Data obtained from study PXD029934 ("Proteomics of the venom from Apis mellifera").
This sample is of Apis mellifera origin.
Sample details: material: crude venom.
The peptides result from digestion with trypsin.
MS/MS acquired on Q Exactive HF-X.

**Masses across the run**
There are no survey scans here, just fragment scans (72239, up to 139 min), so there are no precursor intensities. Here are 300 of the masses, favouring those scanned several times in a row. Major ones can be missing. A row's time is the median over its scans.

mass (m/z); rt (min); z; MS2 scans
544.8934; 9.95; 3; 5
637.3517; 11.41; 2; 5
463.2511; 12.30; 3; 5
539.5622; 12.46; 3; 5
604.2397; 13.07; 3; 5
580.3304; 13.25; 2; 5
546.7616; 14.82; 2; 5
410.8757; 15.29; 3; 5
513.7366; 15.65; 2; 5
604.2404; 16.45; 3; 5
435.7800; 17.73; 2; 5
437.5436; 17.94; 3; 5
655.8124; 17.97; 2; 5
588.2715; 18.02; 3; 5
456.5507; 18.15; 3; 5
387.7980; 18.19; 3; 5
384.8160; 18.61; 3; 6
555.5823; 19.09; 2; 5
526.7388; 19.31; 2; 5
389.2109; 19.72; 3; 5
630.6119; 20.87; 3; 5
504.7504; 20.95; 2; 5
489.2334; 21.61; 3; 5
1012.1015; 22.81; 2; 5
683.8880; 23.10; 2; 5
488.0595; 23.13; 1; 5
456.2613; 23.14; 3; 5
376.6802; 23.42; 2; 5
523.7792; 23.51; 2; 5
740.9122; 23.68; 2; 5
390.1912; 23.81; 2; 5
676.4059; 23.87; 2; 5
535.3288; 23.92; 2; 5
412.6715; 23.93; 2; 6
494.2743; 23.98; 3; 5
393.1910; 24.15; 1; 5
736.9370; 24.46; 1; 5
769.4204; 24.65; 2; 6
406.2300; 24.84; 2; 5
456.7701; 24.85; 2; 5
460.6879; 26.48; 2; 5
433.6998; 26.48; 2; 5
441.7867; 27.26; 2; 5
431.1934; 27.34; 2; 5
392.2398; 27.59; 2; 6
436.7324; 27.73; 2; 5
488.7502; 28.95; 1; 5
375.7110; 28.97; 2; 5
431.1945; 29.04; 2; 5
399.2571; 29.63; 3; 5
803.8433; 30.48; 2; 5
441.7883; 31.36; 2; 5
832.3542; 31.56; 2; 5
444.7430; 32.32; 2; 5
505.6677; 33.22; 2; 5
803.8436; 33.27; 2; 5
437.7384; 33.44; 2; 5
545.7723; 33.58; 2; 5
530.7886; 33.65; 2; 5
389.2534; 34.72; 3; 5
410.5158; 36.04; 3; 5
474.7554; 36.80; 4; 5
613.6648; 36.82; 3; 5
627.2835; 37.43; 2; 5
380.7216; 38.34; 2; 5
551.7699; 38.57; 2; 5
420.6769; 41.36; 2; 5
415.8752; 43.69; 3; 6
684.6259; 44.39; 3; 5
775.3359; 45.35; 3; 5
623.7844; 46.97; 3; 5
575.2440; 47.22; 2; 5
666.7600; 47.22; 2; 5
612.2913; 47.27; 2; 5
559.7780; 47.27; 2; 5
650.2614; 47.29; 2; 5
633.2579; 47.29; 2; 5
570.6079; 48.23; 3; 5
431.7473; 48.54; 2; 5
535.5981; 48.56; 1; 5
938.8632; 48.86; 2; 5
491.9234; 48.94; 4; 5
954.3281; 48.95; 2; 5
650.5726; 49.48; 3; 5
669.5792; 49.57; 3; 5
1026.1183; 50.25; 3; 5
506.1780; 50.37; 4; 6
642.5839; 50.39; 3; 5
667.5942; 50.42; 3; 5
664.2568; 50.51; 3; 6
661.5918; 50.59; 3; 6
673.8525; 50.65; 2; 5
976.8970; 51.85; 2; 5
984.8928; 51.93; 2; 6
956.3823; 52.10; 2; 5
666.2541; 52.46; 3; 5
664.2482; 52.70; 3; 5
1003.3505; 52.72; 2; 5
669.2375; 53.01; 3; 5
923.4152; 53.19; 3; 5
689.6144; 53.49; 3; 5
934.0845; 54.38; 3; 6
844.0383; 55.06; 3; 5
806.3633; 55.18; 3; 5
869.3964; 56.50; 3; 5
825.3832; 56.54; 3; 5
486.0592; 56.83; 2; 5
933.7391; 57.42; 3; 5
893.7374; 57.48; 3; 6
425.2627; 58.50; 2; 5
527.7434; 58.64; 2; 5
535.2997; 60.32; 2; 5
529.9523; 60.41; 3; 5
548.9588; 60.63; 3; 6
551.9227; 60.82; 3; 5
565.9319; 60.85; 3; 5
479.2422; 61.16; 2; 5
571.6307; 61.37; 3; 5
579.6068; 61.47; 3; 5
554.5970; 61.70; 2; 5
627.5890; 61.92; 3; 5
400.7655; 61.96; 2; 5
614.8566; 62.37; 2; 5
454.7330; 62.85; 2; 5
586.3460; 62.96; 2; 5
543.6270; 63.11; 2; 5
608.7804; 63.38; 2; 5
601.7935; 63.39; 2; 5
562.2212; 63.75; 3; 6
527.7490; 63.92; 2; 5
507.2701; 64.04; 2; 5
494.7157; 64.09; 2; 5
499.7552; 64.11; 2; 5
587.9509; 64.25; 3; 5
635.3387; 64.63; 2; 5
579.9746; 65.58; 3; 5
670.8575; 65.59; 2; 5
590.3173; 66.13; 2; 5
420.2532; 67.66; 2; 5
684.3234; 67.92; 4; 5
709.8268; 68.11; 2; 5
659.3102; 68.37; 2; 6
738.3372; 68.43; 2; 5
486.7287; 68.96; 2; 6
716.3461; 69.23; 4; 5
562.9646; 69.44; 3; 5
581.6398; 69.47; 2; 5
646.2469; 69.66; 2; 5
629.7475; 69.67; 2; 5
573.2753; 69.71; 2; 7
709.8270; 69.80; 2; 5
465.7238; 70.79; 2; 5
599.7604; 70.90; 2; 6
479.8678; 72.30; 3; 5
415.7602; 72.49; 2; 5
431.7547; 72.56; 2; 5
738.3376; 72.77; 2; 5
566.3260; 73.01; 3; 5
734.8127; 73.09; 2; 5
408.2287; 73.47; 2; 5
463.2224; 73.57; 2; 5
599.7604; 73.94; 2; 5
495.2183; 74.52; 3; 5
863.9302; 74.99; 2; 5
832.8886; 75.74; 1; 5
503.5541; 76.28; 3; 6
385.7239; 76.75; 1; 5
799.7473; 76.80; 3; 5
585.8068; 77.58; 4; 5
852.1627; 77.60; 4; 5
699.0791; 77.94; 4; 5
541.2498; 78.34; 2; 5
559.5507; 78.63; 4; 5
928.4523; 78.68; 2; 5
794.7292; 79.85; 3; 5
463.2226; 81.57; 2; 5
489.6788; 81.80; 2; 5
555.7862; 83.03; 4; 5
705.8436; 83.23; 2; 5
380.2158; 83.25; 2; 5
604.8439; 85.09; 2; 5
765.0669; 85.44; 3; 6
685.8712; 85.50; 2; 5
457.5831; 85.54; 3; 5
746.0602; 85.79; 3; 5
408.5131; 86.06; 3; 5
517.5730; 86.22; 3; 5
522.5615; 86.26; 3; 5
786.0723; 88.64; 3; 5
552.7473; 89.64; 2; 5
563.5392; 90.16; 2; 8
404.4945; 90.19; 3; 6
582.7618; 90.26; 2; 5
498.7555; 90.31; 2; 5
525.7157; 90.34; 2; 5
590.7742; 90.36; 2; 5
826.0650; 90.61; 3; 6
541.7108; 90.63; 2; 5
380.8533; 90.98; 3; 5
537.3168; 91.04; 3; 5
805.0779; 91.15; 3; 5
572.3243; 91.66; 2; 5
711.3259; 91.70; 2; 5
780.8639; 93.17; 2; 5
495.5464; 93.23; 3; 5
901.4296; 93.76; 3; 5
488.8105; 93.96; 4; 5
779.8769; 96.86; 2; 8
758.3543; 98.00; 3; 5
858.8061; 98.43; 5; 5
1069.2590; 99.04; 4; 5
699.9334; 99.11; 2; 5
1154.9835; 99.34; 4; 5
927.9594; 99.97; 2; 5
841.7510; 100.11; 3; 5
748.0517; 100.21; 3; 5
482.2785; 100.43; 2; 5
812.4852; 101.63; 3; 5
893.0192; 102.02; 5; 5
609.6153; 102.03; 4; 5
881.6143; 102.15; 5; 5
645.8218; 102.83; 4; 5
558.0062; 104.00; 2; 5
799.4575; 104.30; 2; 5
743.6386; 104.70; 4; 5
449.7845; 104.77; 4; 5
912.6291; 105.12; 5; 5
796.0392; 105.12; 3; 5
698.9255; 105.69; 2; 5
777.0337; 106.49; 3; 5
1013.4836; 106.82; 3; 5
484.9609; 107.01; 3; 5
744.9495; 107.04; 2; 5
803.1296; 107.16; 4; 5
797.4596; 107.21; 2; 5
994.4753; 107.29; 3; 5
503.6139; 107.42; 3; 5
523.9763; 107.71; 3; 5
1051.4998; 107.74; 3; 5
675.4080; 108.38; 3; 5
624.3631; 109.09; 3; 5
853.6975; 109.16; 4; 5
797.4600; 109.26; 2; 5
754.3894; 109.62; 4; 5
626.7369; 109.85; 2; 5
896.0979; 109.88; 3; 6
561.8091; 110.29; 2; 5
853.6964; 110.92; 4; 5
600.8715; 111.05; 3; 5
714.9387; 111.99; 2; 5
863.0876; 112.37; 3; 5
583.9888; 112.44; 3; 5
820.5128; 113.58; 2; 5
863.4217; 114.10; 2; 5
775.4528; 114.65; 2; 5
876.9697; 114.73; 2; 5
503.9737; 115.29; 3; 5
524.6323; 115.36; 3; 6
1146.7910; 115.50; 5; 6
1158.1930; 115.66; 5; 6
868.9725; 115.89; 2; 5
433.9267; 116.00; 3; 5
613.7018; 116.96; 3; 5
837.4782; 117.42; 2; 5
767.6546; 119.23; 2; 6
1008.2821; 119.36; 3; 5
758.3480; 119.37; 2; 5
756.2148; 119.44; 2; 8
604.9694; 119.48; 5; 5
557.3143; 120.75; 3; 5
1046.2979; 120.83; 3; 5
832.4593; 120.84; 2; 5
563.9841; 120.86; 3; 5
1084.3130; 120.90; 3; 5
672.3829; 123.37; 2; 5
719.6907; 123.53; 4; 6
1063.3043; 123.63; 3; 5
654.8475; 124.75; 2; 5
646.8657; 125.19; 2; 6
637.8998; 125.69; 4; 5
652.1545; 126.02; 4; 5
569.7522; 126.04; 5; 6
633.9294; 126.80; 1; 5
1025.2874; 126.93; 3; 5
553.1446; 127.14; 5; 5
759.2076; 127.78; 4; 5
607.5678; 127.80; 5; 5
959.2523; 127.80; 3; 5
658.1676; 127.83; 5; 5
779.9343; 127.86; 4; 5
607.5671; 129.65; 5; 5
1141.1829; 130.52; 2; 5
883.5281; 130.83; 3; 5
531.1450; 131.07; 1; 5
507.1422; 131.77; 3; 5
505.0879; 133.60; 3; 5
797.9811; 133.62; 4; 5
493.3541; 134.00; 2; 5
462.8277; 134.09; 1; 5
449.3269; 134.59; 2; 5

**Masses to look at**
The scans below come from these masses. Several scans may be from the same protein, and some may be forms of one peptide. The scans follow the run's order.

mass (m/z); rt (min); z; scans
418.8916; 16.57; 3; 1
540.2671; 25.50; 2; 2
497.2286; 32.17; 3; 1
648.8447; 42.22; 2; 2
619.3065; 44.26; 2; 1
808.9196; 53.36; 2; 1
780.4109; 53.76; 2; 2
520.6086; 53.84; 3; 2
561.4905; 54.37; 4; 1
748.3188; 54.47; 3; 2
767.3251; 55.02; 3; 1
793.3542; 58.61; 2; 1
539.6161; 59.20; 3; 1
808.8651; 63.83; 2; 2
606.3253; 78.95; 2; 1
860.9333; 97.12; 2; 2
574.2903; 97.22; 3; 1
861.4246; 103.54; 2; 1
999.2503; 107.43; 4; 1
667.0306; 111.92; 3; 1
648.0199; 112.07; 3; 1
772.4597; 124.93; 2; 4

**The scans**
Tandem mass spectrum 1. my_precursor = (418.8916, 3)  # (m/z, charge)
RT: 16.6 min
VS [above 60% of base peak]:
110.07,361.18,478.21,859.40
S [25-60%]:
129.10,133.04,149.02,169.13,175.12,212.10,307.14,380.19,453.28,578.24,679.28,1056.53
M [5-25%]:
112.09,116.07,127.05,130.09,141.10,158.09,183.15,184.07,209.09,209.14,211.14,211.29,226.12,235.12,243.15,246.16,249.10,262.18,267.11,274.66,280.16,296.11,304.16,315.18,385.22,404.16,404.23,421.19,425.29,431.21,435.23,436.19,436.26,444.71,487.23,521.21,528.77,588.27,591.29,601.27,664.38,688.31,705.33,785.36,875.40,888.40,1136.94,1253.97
Annotation:
129.10,y1-H2O
130.09,y1-NH3
133.04,C(cam) immonium
226.12,b2-NH3
243.15,b2
307.14,y2
404.16,y3-NH3
421.19,y3
425.29,a4
436.26,b4-NH3
453.28,b4
478.21,y4
591.29,y5
664.38,b6
688.31,y6-NH3
705.33,y6
785.36,y7-NH3
Proposed peptides:
1) NKPLPNIGNC(+57.02)K (confidence 98%)
Protein: lysozyme (LOC113218576, R4TRB9)

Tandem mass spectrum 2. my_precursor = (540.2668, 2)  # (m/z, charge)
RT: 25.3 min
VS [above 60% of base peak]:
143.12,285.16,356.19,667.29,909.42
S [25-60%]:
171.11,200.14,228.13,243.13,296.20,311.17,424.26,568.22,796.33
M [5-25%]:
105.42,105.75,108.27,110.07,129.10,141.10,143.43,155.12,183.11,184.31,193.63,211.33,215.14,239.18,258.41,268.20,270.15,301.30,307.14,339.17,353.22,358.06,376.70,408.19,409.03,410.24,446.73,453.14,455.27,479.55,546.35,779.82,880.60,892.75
Annotation:
129.10,y1-H2O
143.12,a2
171.11,b2
307.14,y2
408.19,y3
568.22,y4
667.29,y5
796.33,y6
909.42,y7
Proposed peptides:
1) AVLEVC(+57.02)TC(+57.02)K (confidence 98%)
Protein: Selenoprotein F (LOC410663, A0A7M7R4W3)

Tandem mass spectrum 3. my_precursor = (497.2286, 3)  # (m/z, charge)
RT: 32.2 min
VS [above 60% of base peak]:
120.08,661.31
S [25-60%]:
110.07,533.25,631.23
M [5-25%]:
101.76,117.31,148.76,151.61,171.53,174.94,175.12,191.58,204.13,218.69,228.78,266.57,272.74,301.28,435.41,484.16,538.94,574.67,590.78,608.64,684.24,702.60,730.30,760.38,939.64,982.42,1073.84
Annotation:
110.07,H immonium
120.08,F immonium
175.12,y1
484.16,b3
533.25,y4
631.23,b4
661.31,y6
730.30,b5
760.38,y7
Proposed peptides:
1) (+57.02)-C(+57.02)EHFVVGATC(+57.02)PR (confidence 30%)
2) C(+57.02)EH(+57.02)FVVGATC(+57.02)PR (confidence 25%)
3) C(+57.02)E(+57.02)HFVVGATC(+57.02)PR (confidence 15%)
Protein: Uncharacterized protein LOC100578816 (LOC100578816, A0A7M7GEI7), if the peptide is right

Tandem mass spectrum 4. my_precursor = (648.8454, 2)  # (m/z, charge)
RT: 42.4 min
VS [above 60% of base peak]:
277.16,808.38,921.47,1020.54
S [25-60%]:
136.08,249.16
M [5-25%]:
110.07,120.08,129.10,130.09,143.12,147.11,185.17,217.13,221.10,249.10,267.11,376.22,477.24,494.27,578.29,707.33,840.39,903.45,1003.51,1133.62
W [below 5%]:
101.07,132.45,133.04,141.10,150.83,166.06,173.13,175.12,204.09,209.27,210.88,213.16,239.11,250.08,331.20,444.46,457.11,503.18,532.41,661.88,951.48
Annotation:
101.07,Q immonium
136.08,Y immonium
175.12,y1
185.17,int(LV-CO)
213.16,int(LV)
249.16,a2
277.16,b2
376.22,b3
477.24,y4
578.29,y5
707.33,y6
808.38,y7
903.45,y8-H2O
921.47,y8
1003.51,y9-NH3
1020.54,y9
1133.62,y10
Proposed peptides:
1) YLVLTETSQSR (confidence 99%)
Protein: Chitinase-like protein EN03 isoform X1 (LOC413324, A0A7M7IRR6)

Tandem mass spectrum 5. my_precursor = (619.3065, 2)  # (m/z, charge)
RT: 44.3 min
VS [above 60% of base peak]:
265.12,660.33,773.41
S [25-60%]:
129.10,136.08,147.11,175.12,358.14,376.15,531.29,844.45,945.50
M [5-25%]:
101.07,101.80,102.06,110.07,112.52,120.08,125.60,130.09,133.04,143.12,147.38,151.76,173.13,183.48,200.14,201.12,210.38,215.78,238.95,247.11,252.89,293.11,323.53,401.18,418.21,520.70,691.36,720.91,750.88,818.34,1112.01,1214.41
Annotation:
102.06,a1
136.08,Y immonium
175.12,y1
265.12,a2
293.11,b2
376.15,b3-H2O
401.18,y3-NH3
418.21,y3
531.29,y4
660.33,y5
773.41,y6
844.45,y7
945.50,y8
Proposed peptides:
1) EYTAIELNER (confidence 99%)
Protein: Glutaredoxin-2, mitochondrial (727309, A0A7M7GA31)

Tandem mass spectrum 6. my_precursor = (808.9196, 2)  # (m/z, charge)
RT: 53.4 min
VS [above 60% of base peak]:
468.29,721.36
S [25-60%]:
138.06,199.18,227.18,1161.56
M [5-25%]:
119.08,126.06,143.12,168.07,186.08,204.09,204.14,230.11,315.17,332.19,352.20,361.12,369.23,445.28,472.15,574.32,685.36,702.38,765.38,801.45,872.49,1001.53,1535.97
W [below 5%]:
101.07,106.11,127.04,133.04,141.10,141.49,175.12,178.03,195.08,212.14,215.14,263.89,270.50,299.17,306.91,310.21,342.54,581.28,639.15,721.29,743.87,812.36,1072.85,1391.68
Annotation: none made
Proposed peptides: unknown

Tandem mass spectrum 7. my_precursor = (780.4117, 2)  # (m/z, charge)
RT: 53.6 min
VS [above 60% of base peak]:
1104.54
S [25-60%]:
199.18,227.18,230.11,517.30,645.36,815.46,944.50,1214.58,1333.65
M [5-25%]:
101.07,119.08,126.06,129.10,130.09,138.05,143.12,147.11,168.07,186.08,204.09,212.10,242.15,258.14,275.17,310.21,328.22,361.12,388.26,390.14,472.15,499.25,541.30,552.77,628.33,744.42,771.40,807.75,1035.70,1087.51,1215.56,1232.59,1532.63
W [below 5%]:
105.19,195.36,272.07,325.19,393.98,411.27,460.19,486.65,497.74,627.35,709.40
Annotation:
101.07,Q immonium
129.10,y1-H2O
130.09,y1-NH3
147.11,y1
199.18,a2
212.10,int(TQ-H2O)
227.18,b2
230.11,int(TQ)
242.15,int(LQ)
258.14,y2-NH3
275.17,y2
310.21,b3-H2O
328.22,b3
361.12,int(C(+57.02)EA)
388.26,y3
390.14,int(TQC(+57.02))
460.19,int(C(+57.02)EAV)
499.25,int(QELQ)
517.30,y4
552.77,y9^2
627.35,y5-H2O
628.33,y5-NH3
645.36,y5
744.42,y6
771.40,prec-H2O^2
815.46,y7
944.50,y8
1087.51,y9-NH3
1104.54,y9
1214.58,y10-H2O
1215.56,y10-NH3
1232.59,y10
1333.65,y11
Proposed peptides:
1) ILTQC(+57.02)EAVQELQK (confidence 99%)
Protein: lysozyme (LOC113218576, R4TRB9)

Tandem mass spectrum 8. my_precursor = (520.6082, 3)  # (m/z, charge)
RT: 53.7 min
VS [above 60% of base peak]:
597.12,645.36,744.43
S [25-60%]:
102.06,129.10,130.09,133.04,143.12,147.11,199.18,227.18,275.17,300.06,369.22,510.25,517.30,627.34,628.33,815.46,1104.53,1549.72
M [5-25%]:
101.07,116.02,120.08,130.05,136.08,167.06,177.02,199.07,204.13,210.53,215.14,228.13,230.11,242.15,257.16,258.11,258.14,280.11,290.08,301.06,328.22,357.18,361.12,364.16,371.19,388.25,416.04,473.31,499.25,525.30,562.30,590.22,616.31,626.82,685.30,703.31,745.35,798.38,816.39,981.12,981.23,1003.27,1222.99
Same neutral mass as scan 7, in a different charge state and at about the same time. Shared peaks include that scan's y1, y2, y3, y4, y5, y6, y7 and y9.
Annotation:
101.07,Q immonium
102.06,E immonium
129.10,y1-H2O
130.09,y1-NH3
133.04,C(cam) immonium
147.11,y1
199.18,a2
215.14,int(LT)
227.18,b2
228.13,int(VQ)
230.11,int(TQ)
242.15,int(LQ)
257.16,y2-H2O
258.11,int(QE)
258.14,y2-NH3
275.17,y2
290.08,int(C(+57.02)E)
328.22,b3
357.18,int(VQE)
361.12,int(C(+57.02)EA)
371.19,int(QEL)
388.25,y3
499.25,int(QELQ)
517.30,y4
616.31,b5
627.34,y5-H2O
628.33,y5-NH3
645.36,y5
744.43,y6
745.35,b6
798.38,b7-H2O
815.46,y7
816.39,b7
1104.53,y9
Proposed peptides:
1) ILTQC(+57.02)EAVQELQK (confidence 99%)
Protein: lysozyme (LOC113218576, R4TRB9)

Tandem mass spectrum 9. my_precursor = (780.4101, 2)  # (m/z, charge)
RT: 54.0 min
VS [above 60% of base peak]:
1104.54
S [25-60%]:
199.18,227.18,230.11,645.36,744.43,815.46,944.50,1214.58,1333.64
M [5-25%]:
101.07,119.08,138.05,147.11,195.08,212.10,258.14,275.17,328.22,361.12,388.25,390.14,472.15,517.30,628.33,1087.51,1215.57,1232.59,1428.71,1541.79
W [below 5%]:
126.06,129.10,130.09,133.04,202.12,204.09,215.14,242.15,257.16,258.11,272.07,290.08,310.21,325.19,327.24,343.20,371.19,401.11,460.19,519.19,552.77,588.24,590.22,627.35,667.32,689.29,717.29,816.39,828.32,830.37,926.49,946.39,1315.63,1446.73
The same neutral mass as scan 8, at another charge and at about the same time. The peaks in common include scan 8's y1, y2, y3, y4, y5, y6, y7 and y9.
Annotation:
101.07,Q immonium
129.10,y1-H2O
130.09,y1-NH3
133.04,C(cam) immonium
147.11,y1
199.18,a2
202.12,int(TQ-CO)
212.10,int(TQ-H2O)
215.14,int(LT)
227.18,b2
230.11,int(TQ)
242.15,int(LQ)
257.16,y2-H2O
258.11,int(QE)
258.14,y2-NH3
272.07,int(C(+57.02)E-H2O)
275.17,y2
290.08,int(C(+57.02)E)
310.21,b3-H2O
325.19,int(LTQ-H2O)
328.22,b3
343.20,int(LTQ)
361.12,int(C(+57.02)EA)
371.19,int(QEL)
388.25,y3
390.14,int(TQC(+57.02))
460.19,int(C(+57.02)EAV)
517.30,y4
519.19,int(TQC(+57.02)E)
552.77,y9^2
627.35,y5-H2O
628.33,y5-NH3
645.36,y5
667.32,y11^2
744.43,y6
815.46,y7
816.39,b7
926.49,y8-H2O
944.50,y8
1087.51,y9-NH3
1104.54,y9
1214.58,y10-H2O
1215.57,y10-NH3
1232.59,y10
1315.63,y11-H2O
1333.64,y11
1428.71,y12-H2O
1446.73,y12
Proposed peptides:
1) ILTQC(+57.02)EAVQELQK (confidence 99%)
Protein: lysozyme (LOC113218576, R4TRB9)

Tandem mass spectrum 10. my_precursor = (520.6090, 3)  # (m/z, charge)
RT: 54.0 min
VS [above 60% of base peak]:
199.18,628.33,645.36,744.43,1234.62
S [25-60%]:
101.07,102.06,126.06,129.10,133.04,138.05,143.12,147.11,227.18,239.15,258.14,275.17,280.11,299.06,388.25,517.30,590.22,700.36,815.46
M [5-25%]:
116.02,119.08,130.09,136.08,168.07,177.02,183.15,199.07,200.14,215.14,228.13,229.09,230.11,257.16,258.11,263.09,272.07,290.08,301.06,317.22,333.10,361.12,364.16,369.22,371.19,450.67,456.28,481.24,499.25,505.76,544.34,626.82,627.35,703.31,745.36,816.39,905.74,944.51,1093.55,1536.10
The same neutral mass as scan 9, at another charge and at about the same time. Recurring here: scan 9's y1, y2, y3, y4, y5, y6, y7 and y8.
Annotation:
101.07,Q immonium
102.06,E immonium
129.10,y1-H2O
130.09,y1-NH3
133.04,C(cam) immonium
147.11,y1
199.18,a2
200.14,int(VQ-CO)
215.14,int(LT)
227.18,b2
228.13,int(VQ)
230.11,int(TQ)
257.16,y2-H2O
258.11,int(QE)
258.14,y2-NH3
272.07,int(C(+57.02)E-H2O)
275.17,y2
290.08,int(C(+57.02)E)
361.12,int(C(+57.02)EA)
371.19,int(QEL)
388.25,y3
456.28,b4
499.25,int(QELQ)
517.30,y4
627.35,y5-H2O
628.33,y5-NH3
645.36,y5
744.43,y6
745.36,b6
815.46,y7
816.39,b7
944.51,y8
Proposed peptides:
1) ILTQC(+57.02)EAVQELQK (confidence 99%)
Protein: lysozyme (LOC113218576, R4TRB9)

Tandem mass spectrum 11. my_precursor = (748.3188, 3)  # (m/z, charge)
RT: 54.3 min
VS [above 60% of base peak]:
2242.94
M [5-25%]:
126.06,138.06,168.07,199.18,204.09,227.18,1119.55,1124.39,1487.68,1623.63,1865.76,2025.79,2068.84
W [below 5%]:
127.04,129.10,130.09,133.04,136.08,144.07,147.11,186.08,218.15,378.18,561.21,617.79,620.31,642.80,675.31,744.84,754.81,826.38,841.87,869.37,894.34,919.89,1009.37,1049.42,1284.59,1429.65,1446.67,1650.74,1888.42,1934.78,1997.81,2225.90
Annotation:
129.10,y1-H2O
130.09,y1-NH3
133.04,C(cam) immonium
147.11,y1
218.15,y2
378.18,y3
561.21,b4
617.79,y10^2
620.31,y5
675.31,y11^2
754.81,b12^2
841.87,y14^2
894.34,b7
1009.37,b8
1119.55,y9
1124.39,b9
1623.63,b13
1865.76,b15
1997.81,a16
2025.79,b16
2068.84,y17-H2O
2242.94,prec
Proposed peptides:
1) RC(+57.02)EDFADDDIRDDIEC(+57.02)AK (confidence 99%)
Protein: lysozyme (LOC113218576, R4TRB9)

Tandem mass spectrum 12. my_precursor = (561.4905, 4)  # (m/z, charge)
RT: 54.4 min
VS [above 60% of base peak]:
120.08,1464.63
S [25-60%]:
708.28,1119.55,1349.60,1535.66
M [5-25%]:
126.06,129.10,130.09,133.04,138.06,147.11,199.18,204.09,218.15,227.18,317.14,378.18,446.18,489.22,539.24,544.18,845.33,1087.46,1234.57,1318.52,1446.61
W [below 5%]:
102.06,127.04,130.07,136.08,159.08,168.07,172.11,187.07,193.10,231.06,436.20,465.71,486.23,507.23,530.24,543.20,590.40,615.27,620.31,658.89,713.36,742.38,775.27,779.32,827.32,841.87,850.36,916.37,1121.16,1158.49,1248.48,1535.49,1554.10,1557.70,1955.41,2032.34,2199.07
Same neutral mass as scan 11, in a different charge state and at about the same time. Shared peaks include scan 11's y1, y2, y3, y5, y9 and y14^2.
Annotation:
102.06,E immonium
120.08,F immonium
129.10,y1-H2O
130.09,y1-NH3
133.04,C(cam) immonium
147.11,y1
159.08,b2^2
187.07,int(AD)
218.15,y2
231.06,int(DD)
317.14,b2
378.18,y3
446.18,b3
507.23,y4
543.20,b4-H2O
544.18,b4-NH3
620.31,y5
708.28,b5
779.32,b6
841.87,y14^2
850.36,y7
1119.55,y9
1234.57,y10
1349.60,y11
1446.61,y12-H2O
1464.63,y12
1535.66,y13
Proposed peptides:
1) RC(+57.02)EDFADDDIRDDIEC(+57.02)AK (confidence 99%)
Protein: lysozyme (LOC113218576, R4TRB9)

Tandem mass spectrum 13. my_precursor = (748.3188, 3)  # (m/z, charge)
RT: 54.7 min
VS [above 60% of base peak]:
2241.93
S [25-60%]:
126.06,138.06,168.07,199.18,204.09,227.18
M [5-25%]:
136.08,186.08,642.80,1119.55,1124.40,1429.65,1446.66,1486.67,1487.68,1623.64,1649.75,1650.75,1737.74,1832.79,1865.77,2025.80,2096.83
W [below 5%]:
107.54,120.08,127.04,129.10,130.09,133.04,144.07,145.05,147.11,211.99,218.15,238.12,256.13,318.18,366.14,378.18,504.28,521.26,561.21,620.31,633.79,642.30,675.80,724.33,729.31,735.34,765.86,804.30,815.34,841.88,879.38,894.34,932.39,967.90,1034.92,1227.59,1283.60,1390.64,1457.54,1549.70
The same precursor as scan 11 and at about the same time. Recurring here: scan 11's b15, b16, y1, y2, y3, y5, y9 and y14^2.
Annotation:
120.08,F immonium
129.10,y1-H2O
130.09,y1-NH3
133.04,C(cam) immonium
147.11,y1
218.15,y2
378.18,y3
561.21,b4
620.31,y5
735.34,y6
841.88,y14^2
894.34,b7
1034.92,y17-H2O^2
1119.55,y9
1124.40,b9
1623.64,b13
1865.77,b15
2025.80,b16
2096.83,b17
Proposed peptides:
1) RC(+57.02)EDFADDDIRDDIEC(+57.02)AK (confidence 90%)
Protein: lysozyme (LOC113218576, R4TRB9)

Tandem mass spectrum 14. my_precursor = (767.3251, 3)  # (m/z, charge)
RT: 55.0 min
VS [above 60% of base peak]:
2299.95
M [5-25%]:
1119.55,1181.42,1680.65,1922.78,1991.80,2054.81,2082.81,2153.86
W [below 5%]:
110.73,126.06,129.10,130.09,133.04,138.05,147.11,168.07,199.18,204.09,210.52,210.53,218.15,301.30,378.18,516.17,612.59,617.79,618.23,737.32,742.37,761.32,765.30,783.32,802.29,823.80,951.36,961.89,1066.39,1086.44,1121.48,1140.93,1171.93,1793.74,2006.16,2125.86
Annotation:
129.10,y1-H2O
130.09,y1-NH3
133.04,C(cam) immonium
147.11,y1
218.15,y2
378.18,y3
617.79,y10^2
618.23,b4
761.32,prec-H2O^3
765.30,b5
783.32,b12^2
951.36,b7
961.89,b15^2
1066.39,b8
1119.55,y9
1181.42,b9
1680.65,b13
1793.74,b14
1922.78,b15
2054.81,a16
2082.81,b16
2125.86,a17
2153.86,b17
2299.95,prec
Proposed peptides:
1) (+57.02)-RC(+57.02)EDFADDDIRDDIEC(+57.02)AK (confidence 40%)
2) RC(+57.02)E(+57.02)DFADDDIRDDIEC(+57.02)AK (confidence 20%)
3) RC(+57.02)ED(+57.02)FADDDIRDDIEC(+57.02)AK (confidence 15%)
Protein: lysozyme (LOC113218576, R4TRB9), if the peptide is right

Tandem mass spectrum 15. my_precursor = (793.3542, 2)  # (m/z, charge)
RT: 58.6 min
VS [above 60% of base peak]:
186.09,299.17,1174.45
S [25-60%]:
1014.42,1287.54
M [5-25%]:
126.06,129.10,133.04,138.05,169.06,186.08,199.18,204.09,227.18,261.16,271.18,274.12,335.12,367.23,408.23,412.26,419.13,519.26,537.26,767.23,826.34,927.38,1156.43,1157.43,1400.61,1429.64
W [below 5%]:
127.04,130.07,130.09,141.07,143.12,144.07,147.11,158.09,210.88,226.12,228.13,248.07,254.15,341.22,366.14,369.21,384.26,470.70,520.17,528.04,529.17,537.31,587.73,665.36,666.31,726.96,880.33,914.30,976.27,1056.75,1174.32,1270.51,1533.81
Annotation:
129.10,y1-H2O
130.09,y1-NH3
133.04,C(cam) immonium
147.11,y1
158.09,a2
169.06,b2-NH3
186.09,b2
199.18,int(LL-CO)
227.18,int(LL)
228.13,int(NL)
248.07,int(C(+57.02)S)
261.16,y2
271.18,a3
274.12,int(LC(+57.02))
299.17,b3
341.22,int(NLL)
384.26,a4
408.23,y3
412.26,b4
419.13,int(C(+57.02)EE)
519.26,y4-H2O
520.17,int(TC(+57.02)EE)
537.26,y4
587.73,y9^2
666.31,y5
826.34,y6
927.38,y7
1014.42,y8
1156.43,y9-H2O
1157.43,y9-NH3
1174.45,y9
1270.51,y10-NH3
1287.54,y10
1400.61,y11
Proposed peptides:
1) ANLLC(+57.02)STC(+57.02)EEFNK (confidence 99%)
Protein: Selenoprotein F (LOC410663, A0A7M7R4W3)

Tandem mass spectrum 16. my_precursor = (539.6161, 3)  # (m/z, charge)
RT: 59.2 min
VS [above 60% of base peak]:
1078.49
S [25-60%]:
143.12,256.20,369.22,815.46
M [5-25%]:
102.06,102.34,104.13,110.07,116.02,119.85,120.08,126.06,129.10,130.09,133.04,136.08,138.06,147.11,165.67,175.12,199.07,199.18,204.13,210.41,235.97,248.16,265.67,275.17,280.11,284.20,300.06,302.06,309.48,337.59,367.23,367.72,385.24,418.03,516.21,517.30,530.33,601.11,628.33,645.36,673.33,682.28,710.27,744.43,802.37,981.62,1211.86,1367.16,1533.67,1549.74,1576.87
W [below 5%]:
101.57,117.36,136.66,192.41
Against scan 7, the neutral mass is about 57.02 Da heavier. Recurring here: that scan's y1, y2, y4, y5, y6 and y7. Moved by the same mass: that scan's b2 to 284.20, b3 to 385.24.
Annotation:
102.06,E immonium
129.10,y1-H2O
130.09,y1-NH3
133.04,C(cam) immonium
143.12,a1
147.11,y1
256.20,a2
275.17,y2
284.20,b2
367.23,b3-H2O
385.24,b3
517.30,y4
628.33,y5-NH3
645.36,y5
673.33,b5
744.43,y6
802.37,b6
815.46,y7
Proposed peptides:
1) (+57.02)-ILTQC(+57.02)EAVQELQK (confidence 75%)
Protein: lysozyme (LOC113218576, R4TRB9), if the peptide is right

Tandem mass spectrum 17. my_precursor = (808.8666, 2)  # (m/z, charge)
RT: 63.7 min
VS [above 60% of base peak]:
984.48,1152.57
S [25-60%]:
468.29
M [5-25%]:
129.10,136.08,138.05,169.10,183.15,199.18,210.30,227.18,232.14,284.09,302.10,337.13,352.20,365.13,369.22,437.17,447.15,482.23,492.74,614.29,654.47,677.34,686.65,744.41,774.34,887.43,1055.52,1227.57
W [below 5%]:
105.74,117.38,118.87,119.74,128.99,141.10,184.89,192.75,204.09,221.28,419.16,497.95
Annotation:
136.08,Y immonium
141.10,int(PA-CO)
169.10,int(PA)
232.14,y2
284.09,b3-H2O
302.10,b3
437.17,int(ESYG)
447.15,b4-H2O
482.23,y4
492.74,y8^2
774.34,y6
887.43,y7
984.48,y8
1055.52,y9
1152.57,y10
Proposed peptides:
1) EGDYPAPIYESYGR (confidence 99%)
Protein: Chitinase-like protein EN03 isoform X1 (LOC413324, A0A7M7IRR6)

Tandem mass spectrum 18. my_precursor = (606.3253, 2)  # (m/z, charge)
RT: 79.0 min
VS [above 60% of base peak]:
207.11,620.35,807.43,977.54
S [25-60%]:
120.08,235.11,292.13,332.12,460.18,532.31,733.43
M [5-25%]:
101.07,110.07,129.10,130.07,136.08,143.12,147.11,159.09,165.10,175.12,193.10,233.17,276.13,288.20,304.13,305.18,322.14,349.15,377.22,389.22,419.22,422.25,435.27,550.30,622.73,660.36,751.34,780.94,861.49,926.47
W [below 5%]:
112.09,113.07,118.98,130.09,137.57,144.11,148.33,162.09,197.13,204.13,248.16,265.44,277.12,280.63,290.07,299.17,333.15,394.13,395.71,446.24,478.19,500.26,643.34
Annotation:
101.07,Q immonium
120.08,F immonium
129.10,y1-H2O
130.09,y1-NH3
147.11,y1
207.11,a2
235.11,b2
276.13,int(FQ)
292.13,b3
305.18,y3
389.22,int(IFQ)
395.71,y7-NH3^2
419.22,y4
446.24,int(GIFQ)
532.31,y5
643.34,y6-NH3
660.36,y6
807.43,y7
977.54,y9
Proposed peptides:
1) SFGIFQINSAK (confidence 99%)
Protein: lysozyme (LOC113218576, R4TRB9)

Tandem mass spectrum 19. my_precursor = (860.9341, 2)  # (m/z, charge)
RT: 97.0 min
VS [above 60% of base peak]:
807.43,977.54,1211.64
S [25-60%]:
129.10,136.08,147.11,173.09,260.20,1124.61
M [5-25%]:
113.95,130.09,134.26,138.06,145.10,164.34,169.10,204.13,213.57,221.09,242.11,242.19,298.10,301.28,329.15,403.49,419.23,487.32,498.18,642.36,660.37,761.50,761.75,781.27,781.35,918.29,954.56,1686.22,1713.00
Against scan 18, this peptide measures about 509.22 Da heavier. Shared peaks include that scan's y1, y4, y6, y7 and y9.
Annotation:
129.10,y1-H2O
130.09,y1-NH3
136.08,Y immonium
145.10,a2
147.11,y1
173.09,b2
242.11,b3-H2O
329.15,b4-H2O
419.23,y4
642.36,y6-H2O
660.37,y6
807.43,y7
977.54,y9
1124.61,y10
1211.64,y11
Proposed peptides:
1) TASSYSFGIFQINSAK (confidence 99%)
Protein: lysozyme (LOC113218576, R4TRB9)

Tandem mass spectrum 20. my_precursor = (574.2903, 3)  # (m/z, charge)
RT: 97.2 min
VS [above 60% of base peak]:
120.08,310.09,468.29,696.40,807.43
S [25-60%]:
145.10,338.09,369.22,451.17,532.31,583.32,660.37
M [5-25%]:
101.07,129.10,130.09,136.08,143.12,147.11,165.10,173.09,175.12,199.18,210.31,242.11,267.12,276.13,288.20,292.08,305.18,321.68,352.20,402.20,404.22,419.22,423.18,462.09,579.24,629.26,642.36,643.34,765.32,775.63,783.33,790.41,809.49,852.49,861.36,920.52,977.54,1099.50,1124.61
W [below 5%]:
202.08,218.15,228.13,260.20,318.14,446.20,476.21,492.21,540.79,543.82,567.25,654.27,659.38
Same neutral mass as scan 19, in a different charge state and at about the same time. Shared peaks include that scan's b2, y1, y4, y6, y7, y9 and y10.
Annotation:
101.07,Q immonium
120.08,F immonium
129.10,y1-H2O
130.09,y1-NH3
136.08,Y immonium
145.10,a2
147.11,y1
173.09,b2
202.08,int(NS)
218.15,y2
228.13,int(IN)
242.11,b3-H2O
276.13,int(FQ)
305.18,y3
321.68,y6-H2O^2
402.20,y4-NH3
404.22,y7^2
419.22,y4
492.21,b5-H2O
532.31,y5
579.24,b6-H2O
642.36,y6-H2O
643.34,y6-NH3
660.37,y6
783.33,b8-H2O
790.41,y7-NH3
807.43,y7
920.52,y8
977.54,y9
1124.61,y10
Proposed peptides:
1) TASSYSFGIFQINSAK (confidence 99%)
Protein: lysozyme (LOC113218576, R4TRB9)

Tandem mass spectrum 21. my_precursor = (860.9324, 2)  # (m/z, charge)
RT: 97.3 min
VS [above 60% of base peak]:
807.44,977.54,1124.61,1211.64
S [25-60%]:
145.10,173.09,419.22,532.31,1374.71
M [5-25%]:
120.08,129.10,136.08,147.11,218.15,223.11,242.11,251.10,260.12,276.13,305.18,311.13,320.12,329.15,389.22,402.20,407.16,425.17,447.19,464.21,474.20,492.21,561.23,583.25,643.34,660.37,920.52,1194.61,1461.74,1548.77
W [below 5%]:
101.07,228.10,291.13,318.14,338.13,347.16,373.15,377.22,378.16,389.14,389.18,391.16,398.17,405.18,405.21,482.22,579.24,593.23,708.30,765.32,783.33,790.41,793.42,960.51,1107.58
The same neutral mass as scan 20, at another charge and at about the same time. Recurring here: scan 20's y3, y4, y5, y6, y7, y8, y9 and y10.
Annotation:
101.07,Q immonium
120.08,F immonium
129.10,y1-H2O
136.08,Y immonium
145.10,a2
147.11,y1
173.09,b2
218.15,y2
223.11,int(SY-CO)
242.11,b3-H2O
251.10,int(SY)
260.12,b3
276.13,int(FQ)
305.18,y3
320.12,int(SSY-H2O)
329.15,b4-H2O
338.13,int(SSY)
347.16,b4
389.22,int(IFQ)
402.20,y4-NH3
405.21,int(SFGI)
419.22,y4
425.17,int(SSYS)
492.21,b5-H2O
532.31,y5
579.24,b6-H2O
643.34,y6-NH3
660.37,y6
783.33,b8-H2O
790.41,y7-NH3
807.44,y7
920.52,y8
960.51,y9-NH3
977.54,y9
1107.58,y10-NH3
1124.61,y10
1194.61,y11-NH3
1211.64,y11
1374.71,y12
1461.74,y13
1548.77,y14
Proposed peptides:
1) TASSYSFGIFQINSAK (confidence 99%)
Protein: lysozyme (LOC113218576, R4TRB9)

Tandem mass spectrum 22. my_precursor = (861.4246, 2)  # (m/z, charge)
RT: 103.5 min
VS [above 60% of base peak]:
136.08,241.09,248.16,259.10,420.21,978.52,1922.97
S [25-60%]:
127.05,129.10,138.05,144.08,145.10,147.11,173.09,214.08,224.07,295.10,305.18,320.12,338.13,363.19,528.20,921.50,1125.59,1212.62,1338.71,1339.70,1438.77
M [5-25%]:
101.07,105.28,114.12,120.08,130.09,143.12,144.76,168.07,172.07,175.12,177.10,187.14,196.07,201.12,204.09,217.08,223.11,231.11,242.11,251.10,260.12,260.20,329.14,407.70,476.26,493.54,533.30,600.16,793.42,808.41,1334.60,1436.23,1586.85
Compared with scan 19, this peptide measures about 0.98 Da heavier. The peaks in common include that scan's b2 and y1. Moved by the same mass: that scan's y4 to 420.21, y7 to 808.41, y9 to 978.52, y10 to 1125.59, y11 to 1212.62.
Annotation:
101.07,Q immonium
120.08,F immonium
129.10,y1-H2O
130.09,y1-NH3
136.08,Y immonium
145.10,a2
147.11,y1
173.09,b2
201.12,y2-NH3
242.11,b3-H2O
260.12,b3
305.18,y3
320.12,int(SSY-H2O)
329.14,b4-H2O
338.13,int(SSY)
420.21,y4
533.30,y5
808.41,y7
921.50,y8
978.52,y9
1125.59,y10
1212.62,y11
Proposed peptides:
1) TASSYSFGIFQIN(+0.98)SAK (confidence 99%)
Protein: lysozyme (LOC113218576, R4TRB9)

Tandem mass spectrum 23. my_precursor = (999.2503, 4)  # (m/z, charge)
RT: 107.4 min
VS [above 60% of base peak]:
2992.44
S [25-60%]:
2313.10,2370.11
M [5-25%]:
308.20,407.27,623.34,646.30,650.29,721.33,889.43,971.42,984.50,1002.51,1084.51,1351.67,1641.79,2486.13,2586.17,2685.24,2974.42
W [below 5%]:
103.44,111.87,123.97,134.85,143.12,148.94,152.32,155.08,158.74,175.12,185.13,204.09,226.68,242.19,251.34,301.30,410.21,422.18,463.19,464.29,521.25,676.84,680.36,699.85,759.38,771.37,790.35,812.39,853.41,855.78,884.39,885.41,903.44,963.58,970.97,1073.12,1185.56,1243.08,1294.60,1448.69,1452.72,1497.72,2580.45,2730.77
Annotation:
155.08,int(GP)
175.12,y1
308.20,int(PPI)
407.27,int(VPPI)
422.18,y3
521.25,y4
623.34,int(PPIVTD)
646.30,b6
650.29,y5
721.33,y6
759.38,b7
884.39,y7
903.44,b9
970.97,y18-H2O^2
971.42,y8
984.50,b10-H2O
1002.51,b10
1084.51,y9
1185.56,y23^2
1243.08,y24^2
1351.67,y12
1452.72,y13
2313.10,y22
2370.11,y23
2586.17,y25
2685.24,y26
2974.42,y29-H2O
2992.44,y29
Proposed peptides:
1) LTSESQISGVPPIVTDGPGAEGPHTNTPGLLSYAEVC(+57.02)SR (confidence 90%)
Protein: Chitinase-like protein EN03 isoform X1 (LOC413324, A0A7M7IRR6)

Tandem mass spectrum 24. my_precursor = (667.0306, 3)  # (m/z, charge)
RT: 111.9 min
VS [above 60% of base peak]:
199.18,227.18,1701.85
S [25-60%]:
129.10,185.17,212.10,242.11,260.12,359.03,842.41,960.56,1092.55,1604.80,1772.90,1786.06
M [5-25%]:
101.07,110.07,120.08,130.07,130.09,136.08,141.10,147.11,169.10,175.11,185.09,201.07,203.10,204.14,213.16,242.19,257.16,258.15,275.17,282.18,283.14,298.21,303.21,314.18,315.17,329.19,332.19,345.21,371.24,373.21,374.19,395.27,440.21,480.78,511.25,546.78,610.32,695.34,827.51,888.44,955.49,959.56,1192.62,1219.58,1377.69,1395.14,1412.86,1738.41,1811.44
Annotation:
101.07,Q immonium
110.07,H immonium
120.08,F immonium
129.10,y1-H2O
130.09,y1-NH3
141.10,int(AP-CO)
147.11,y1
169.10,int(AP)
199.18,a2
212.10,int(PN)
227.18,b2
257.16,y2-H2O
258.15,y2-NH3
275.17,y2
282.18,int(LAP)
283.14,int(APN)
298.21,b3
395.27,b4
440.21,int(PNID)
511.25,int(PNIDA)
546.78,y8^2
610.32,int(PNIDAV)
695.34,y5
842.41,y6
955.49,y7
1092.55,y8
1377.69,y11
1604.80,y13
1701.85,y14
1772.90,y15
Proposed peptides:
1) LLAPNIDAVHLFTFD(+57.02)QK (confidence 70%)
Protein: Chitinase-like protein EN03 isoform X1 (LOC413324, A0A7M7IRR6), if the peptide is right

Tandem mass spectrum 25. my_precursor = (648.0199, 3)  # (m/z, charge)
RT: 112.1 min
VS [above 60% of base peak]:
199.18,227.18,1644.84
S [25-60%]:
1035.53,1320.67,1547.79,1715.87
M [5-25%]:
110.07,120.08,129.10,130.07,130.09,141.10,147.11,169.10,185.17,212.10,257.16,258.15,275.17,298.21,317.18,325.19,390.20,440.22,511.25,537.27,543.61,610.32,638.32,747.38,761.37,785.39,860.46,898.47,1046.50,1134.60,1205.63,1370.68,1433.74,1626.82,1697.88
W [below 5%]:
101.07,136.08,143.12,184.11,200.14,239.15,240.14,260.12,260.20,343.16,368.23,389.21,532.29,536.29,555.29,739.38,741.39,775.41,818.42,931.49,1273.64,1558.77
Annotation:
101.07,Q immonium
110.07,H immonium
120.08,F immonium
129.10,y1-H2O
130.09,y1-NH3
141.10,int(AP-CO)
147.11,y1
169.10,int(AP)
184.11,int(PN-CO)
199.18,a2
212.10,int(PN)
227.18,b2
257.16,y2-H2O
258.15,y2-NH3
275.17,y2
298.21,b3
325.19,int(PNI)
343.16,int(NID)
390.20,y3
440.22,int(PNID)
511.25,int(PNIDA)
537.27,y4
610.32,int(PNIDAV)
638.32,y5
785.39,y6
898.47,y7
1035.53,y8
1134.60,y9
1205.63,y10
1320.67,y11
1433.74,y12
1547.79,y13
1626.82,y14-H2O
1644.84,y14
1697.88,y15-H2O
1715.87,y15
Proposed peptides:
1) LLAPNIDAVHLFTFDQK (confidence 99%)
Protein: Chitinase-like protein EN03 isoform X1 (LOC413324, A0A7M7IRR6)

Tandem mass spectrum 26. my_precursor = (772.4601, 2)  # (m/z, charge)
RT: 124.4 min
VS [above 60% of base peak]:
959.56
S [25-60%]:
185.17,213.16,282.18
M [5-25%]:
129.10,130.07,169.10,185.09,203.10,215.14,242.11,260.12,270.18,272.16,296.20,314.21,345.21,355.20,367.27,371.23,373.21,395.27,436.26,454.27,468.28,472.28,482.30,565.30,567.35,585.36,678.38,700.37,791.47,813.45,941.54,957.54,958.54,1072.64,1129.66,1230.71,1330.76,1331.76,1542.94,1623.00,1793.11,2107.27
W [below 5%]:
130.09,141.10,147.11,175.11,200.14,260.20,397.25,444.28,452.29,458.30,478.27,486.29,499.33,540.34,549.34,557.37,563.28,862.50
Annotation: none made
Proposed peptides: unidentified

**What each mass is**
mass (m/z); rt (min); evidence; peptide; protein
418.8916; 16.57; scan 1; NKPLPNIGNC(+57.02)K; lysozyme (R4TRB9)
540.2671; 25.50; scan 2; AVLEVC(+57.02)TC(+57.02)K; Selenoprotein F (A0A7M7R4W3)
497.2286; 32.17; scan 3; (+57.02)-C(+57.02)EHFVVGATC(+57.02)PR (only a guess); Uncharacterized protein LOC100578816 (A0A7M7GEI7), if the peptide is right
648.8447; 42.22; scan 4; YLVLTETSQSR; Chitinase-like protein EN03 isoform X1 (A0A7M7IRR6)
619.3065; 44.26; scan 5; EYTAIELNER; Glutaredoxin-2, mitochondrial (A0A7M7GA31)
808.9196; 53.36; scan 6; unassigned; -
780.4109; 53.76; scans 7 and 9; ILTQC(+57.02)EAVQELQK; lysozyme (R4TRB9)
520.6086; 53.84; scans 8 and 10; ILTQC(+57.02)EAVQELQK; lysozyme (R4TRB9)
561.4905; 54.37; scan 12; RC(+57.02)EDFADDDIRDDIEC(+57.02)AK; lysozyme (R4TRB9)
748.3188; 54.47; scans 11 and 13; RC(+57.02)EDFADDDIRDDIEC(+57.02)AK; lysozyme (R4TRB9)
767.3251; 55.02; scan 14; (+57.02)-RC(+57.02)EDFADDDIRDDIEC(+57.02)AK (only a guess); lysozyme (R4TRB9), if the peptide is right
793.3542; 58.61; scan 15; ANLLC(+57.02)STC(+57.02)EEFNK; Selenoprotein F (A0A7M7R4W3)
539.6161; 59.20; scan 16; (+57.02)-ILTQC(+57.02)EAVQELQK (uncertain); lysozyme (R4TRB9), if the peptide is right
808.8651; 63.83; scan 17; EGDYPAPIYESYGR; Chitinase-like protein EN03 isoform X1 (A0A7M7IRR6)
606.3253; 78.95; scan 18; SFGIFQINSAK; lysozyme (R4TRB9)
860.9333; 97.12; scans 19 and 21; TASSYSFGIFQINSAK; lysozyme (R4TRB9)
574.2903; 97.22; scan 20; TASSYSFGIFQINSAK; lysozyme (R4TRB9)
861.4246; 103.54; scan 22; TASSYSFGIFQIN(+0.98)SAK; lysozyme (R4TRB9)
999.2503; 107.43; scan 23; LTSESQISGVPPIVTDGPGAEGPHTNTPGLLSYAEVC(+57.02)SR; Chitinase-like protein EN03 isoform X1 (A0A7M7IRR6)
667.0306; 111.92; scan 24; LLAPNIDAVHLFTFD(+57.02)QK (uncertain); Chitinase-like protein EN03 isoform X1 (A0A7M7IRR6), if the peptide is right
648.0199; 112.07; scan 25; LLAPNIDAVHLFTFDQK; Chitinase-like protein EN03 isoform X1 (A0A7M7IRR6)
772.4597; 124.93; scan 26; unassigned; -

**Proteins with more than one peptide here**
- Scans 1, 7, 8, 9, 10, 11, 12, 13, 18, 19, 20, 21 and 22: 5 peptides of lysozyme (LOC113218576, R4TRB9). These scans cover residues 23-35, 66-81, 95-112 and 132-142 of its 156 residues. Scans 14 and 16 may belong here too.
- Scans 2 and 15: 2 peptides of Selenoprotein F (LOC410663, A0A7M7R4W3). These scans cover residues 36-48 and 79-87 of its 155 residues.
- Scans 4, 17, 23 and 25: 4 peptides of Chitinase-like protein EN03 isoform X1 (LOC413324, A0A7M7IRR6). These scans cover residues 126-136, 237-253, 261-274 and 316-354 of its 444 residues. Scan 24 may belong here too.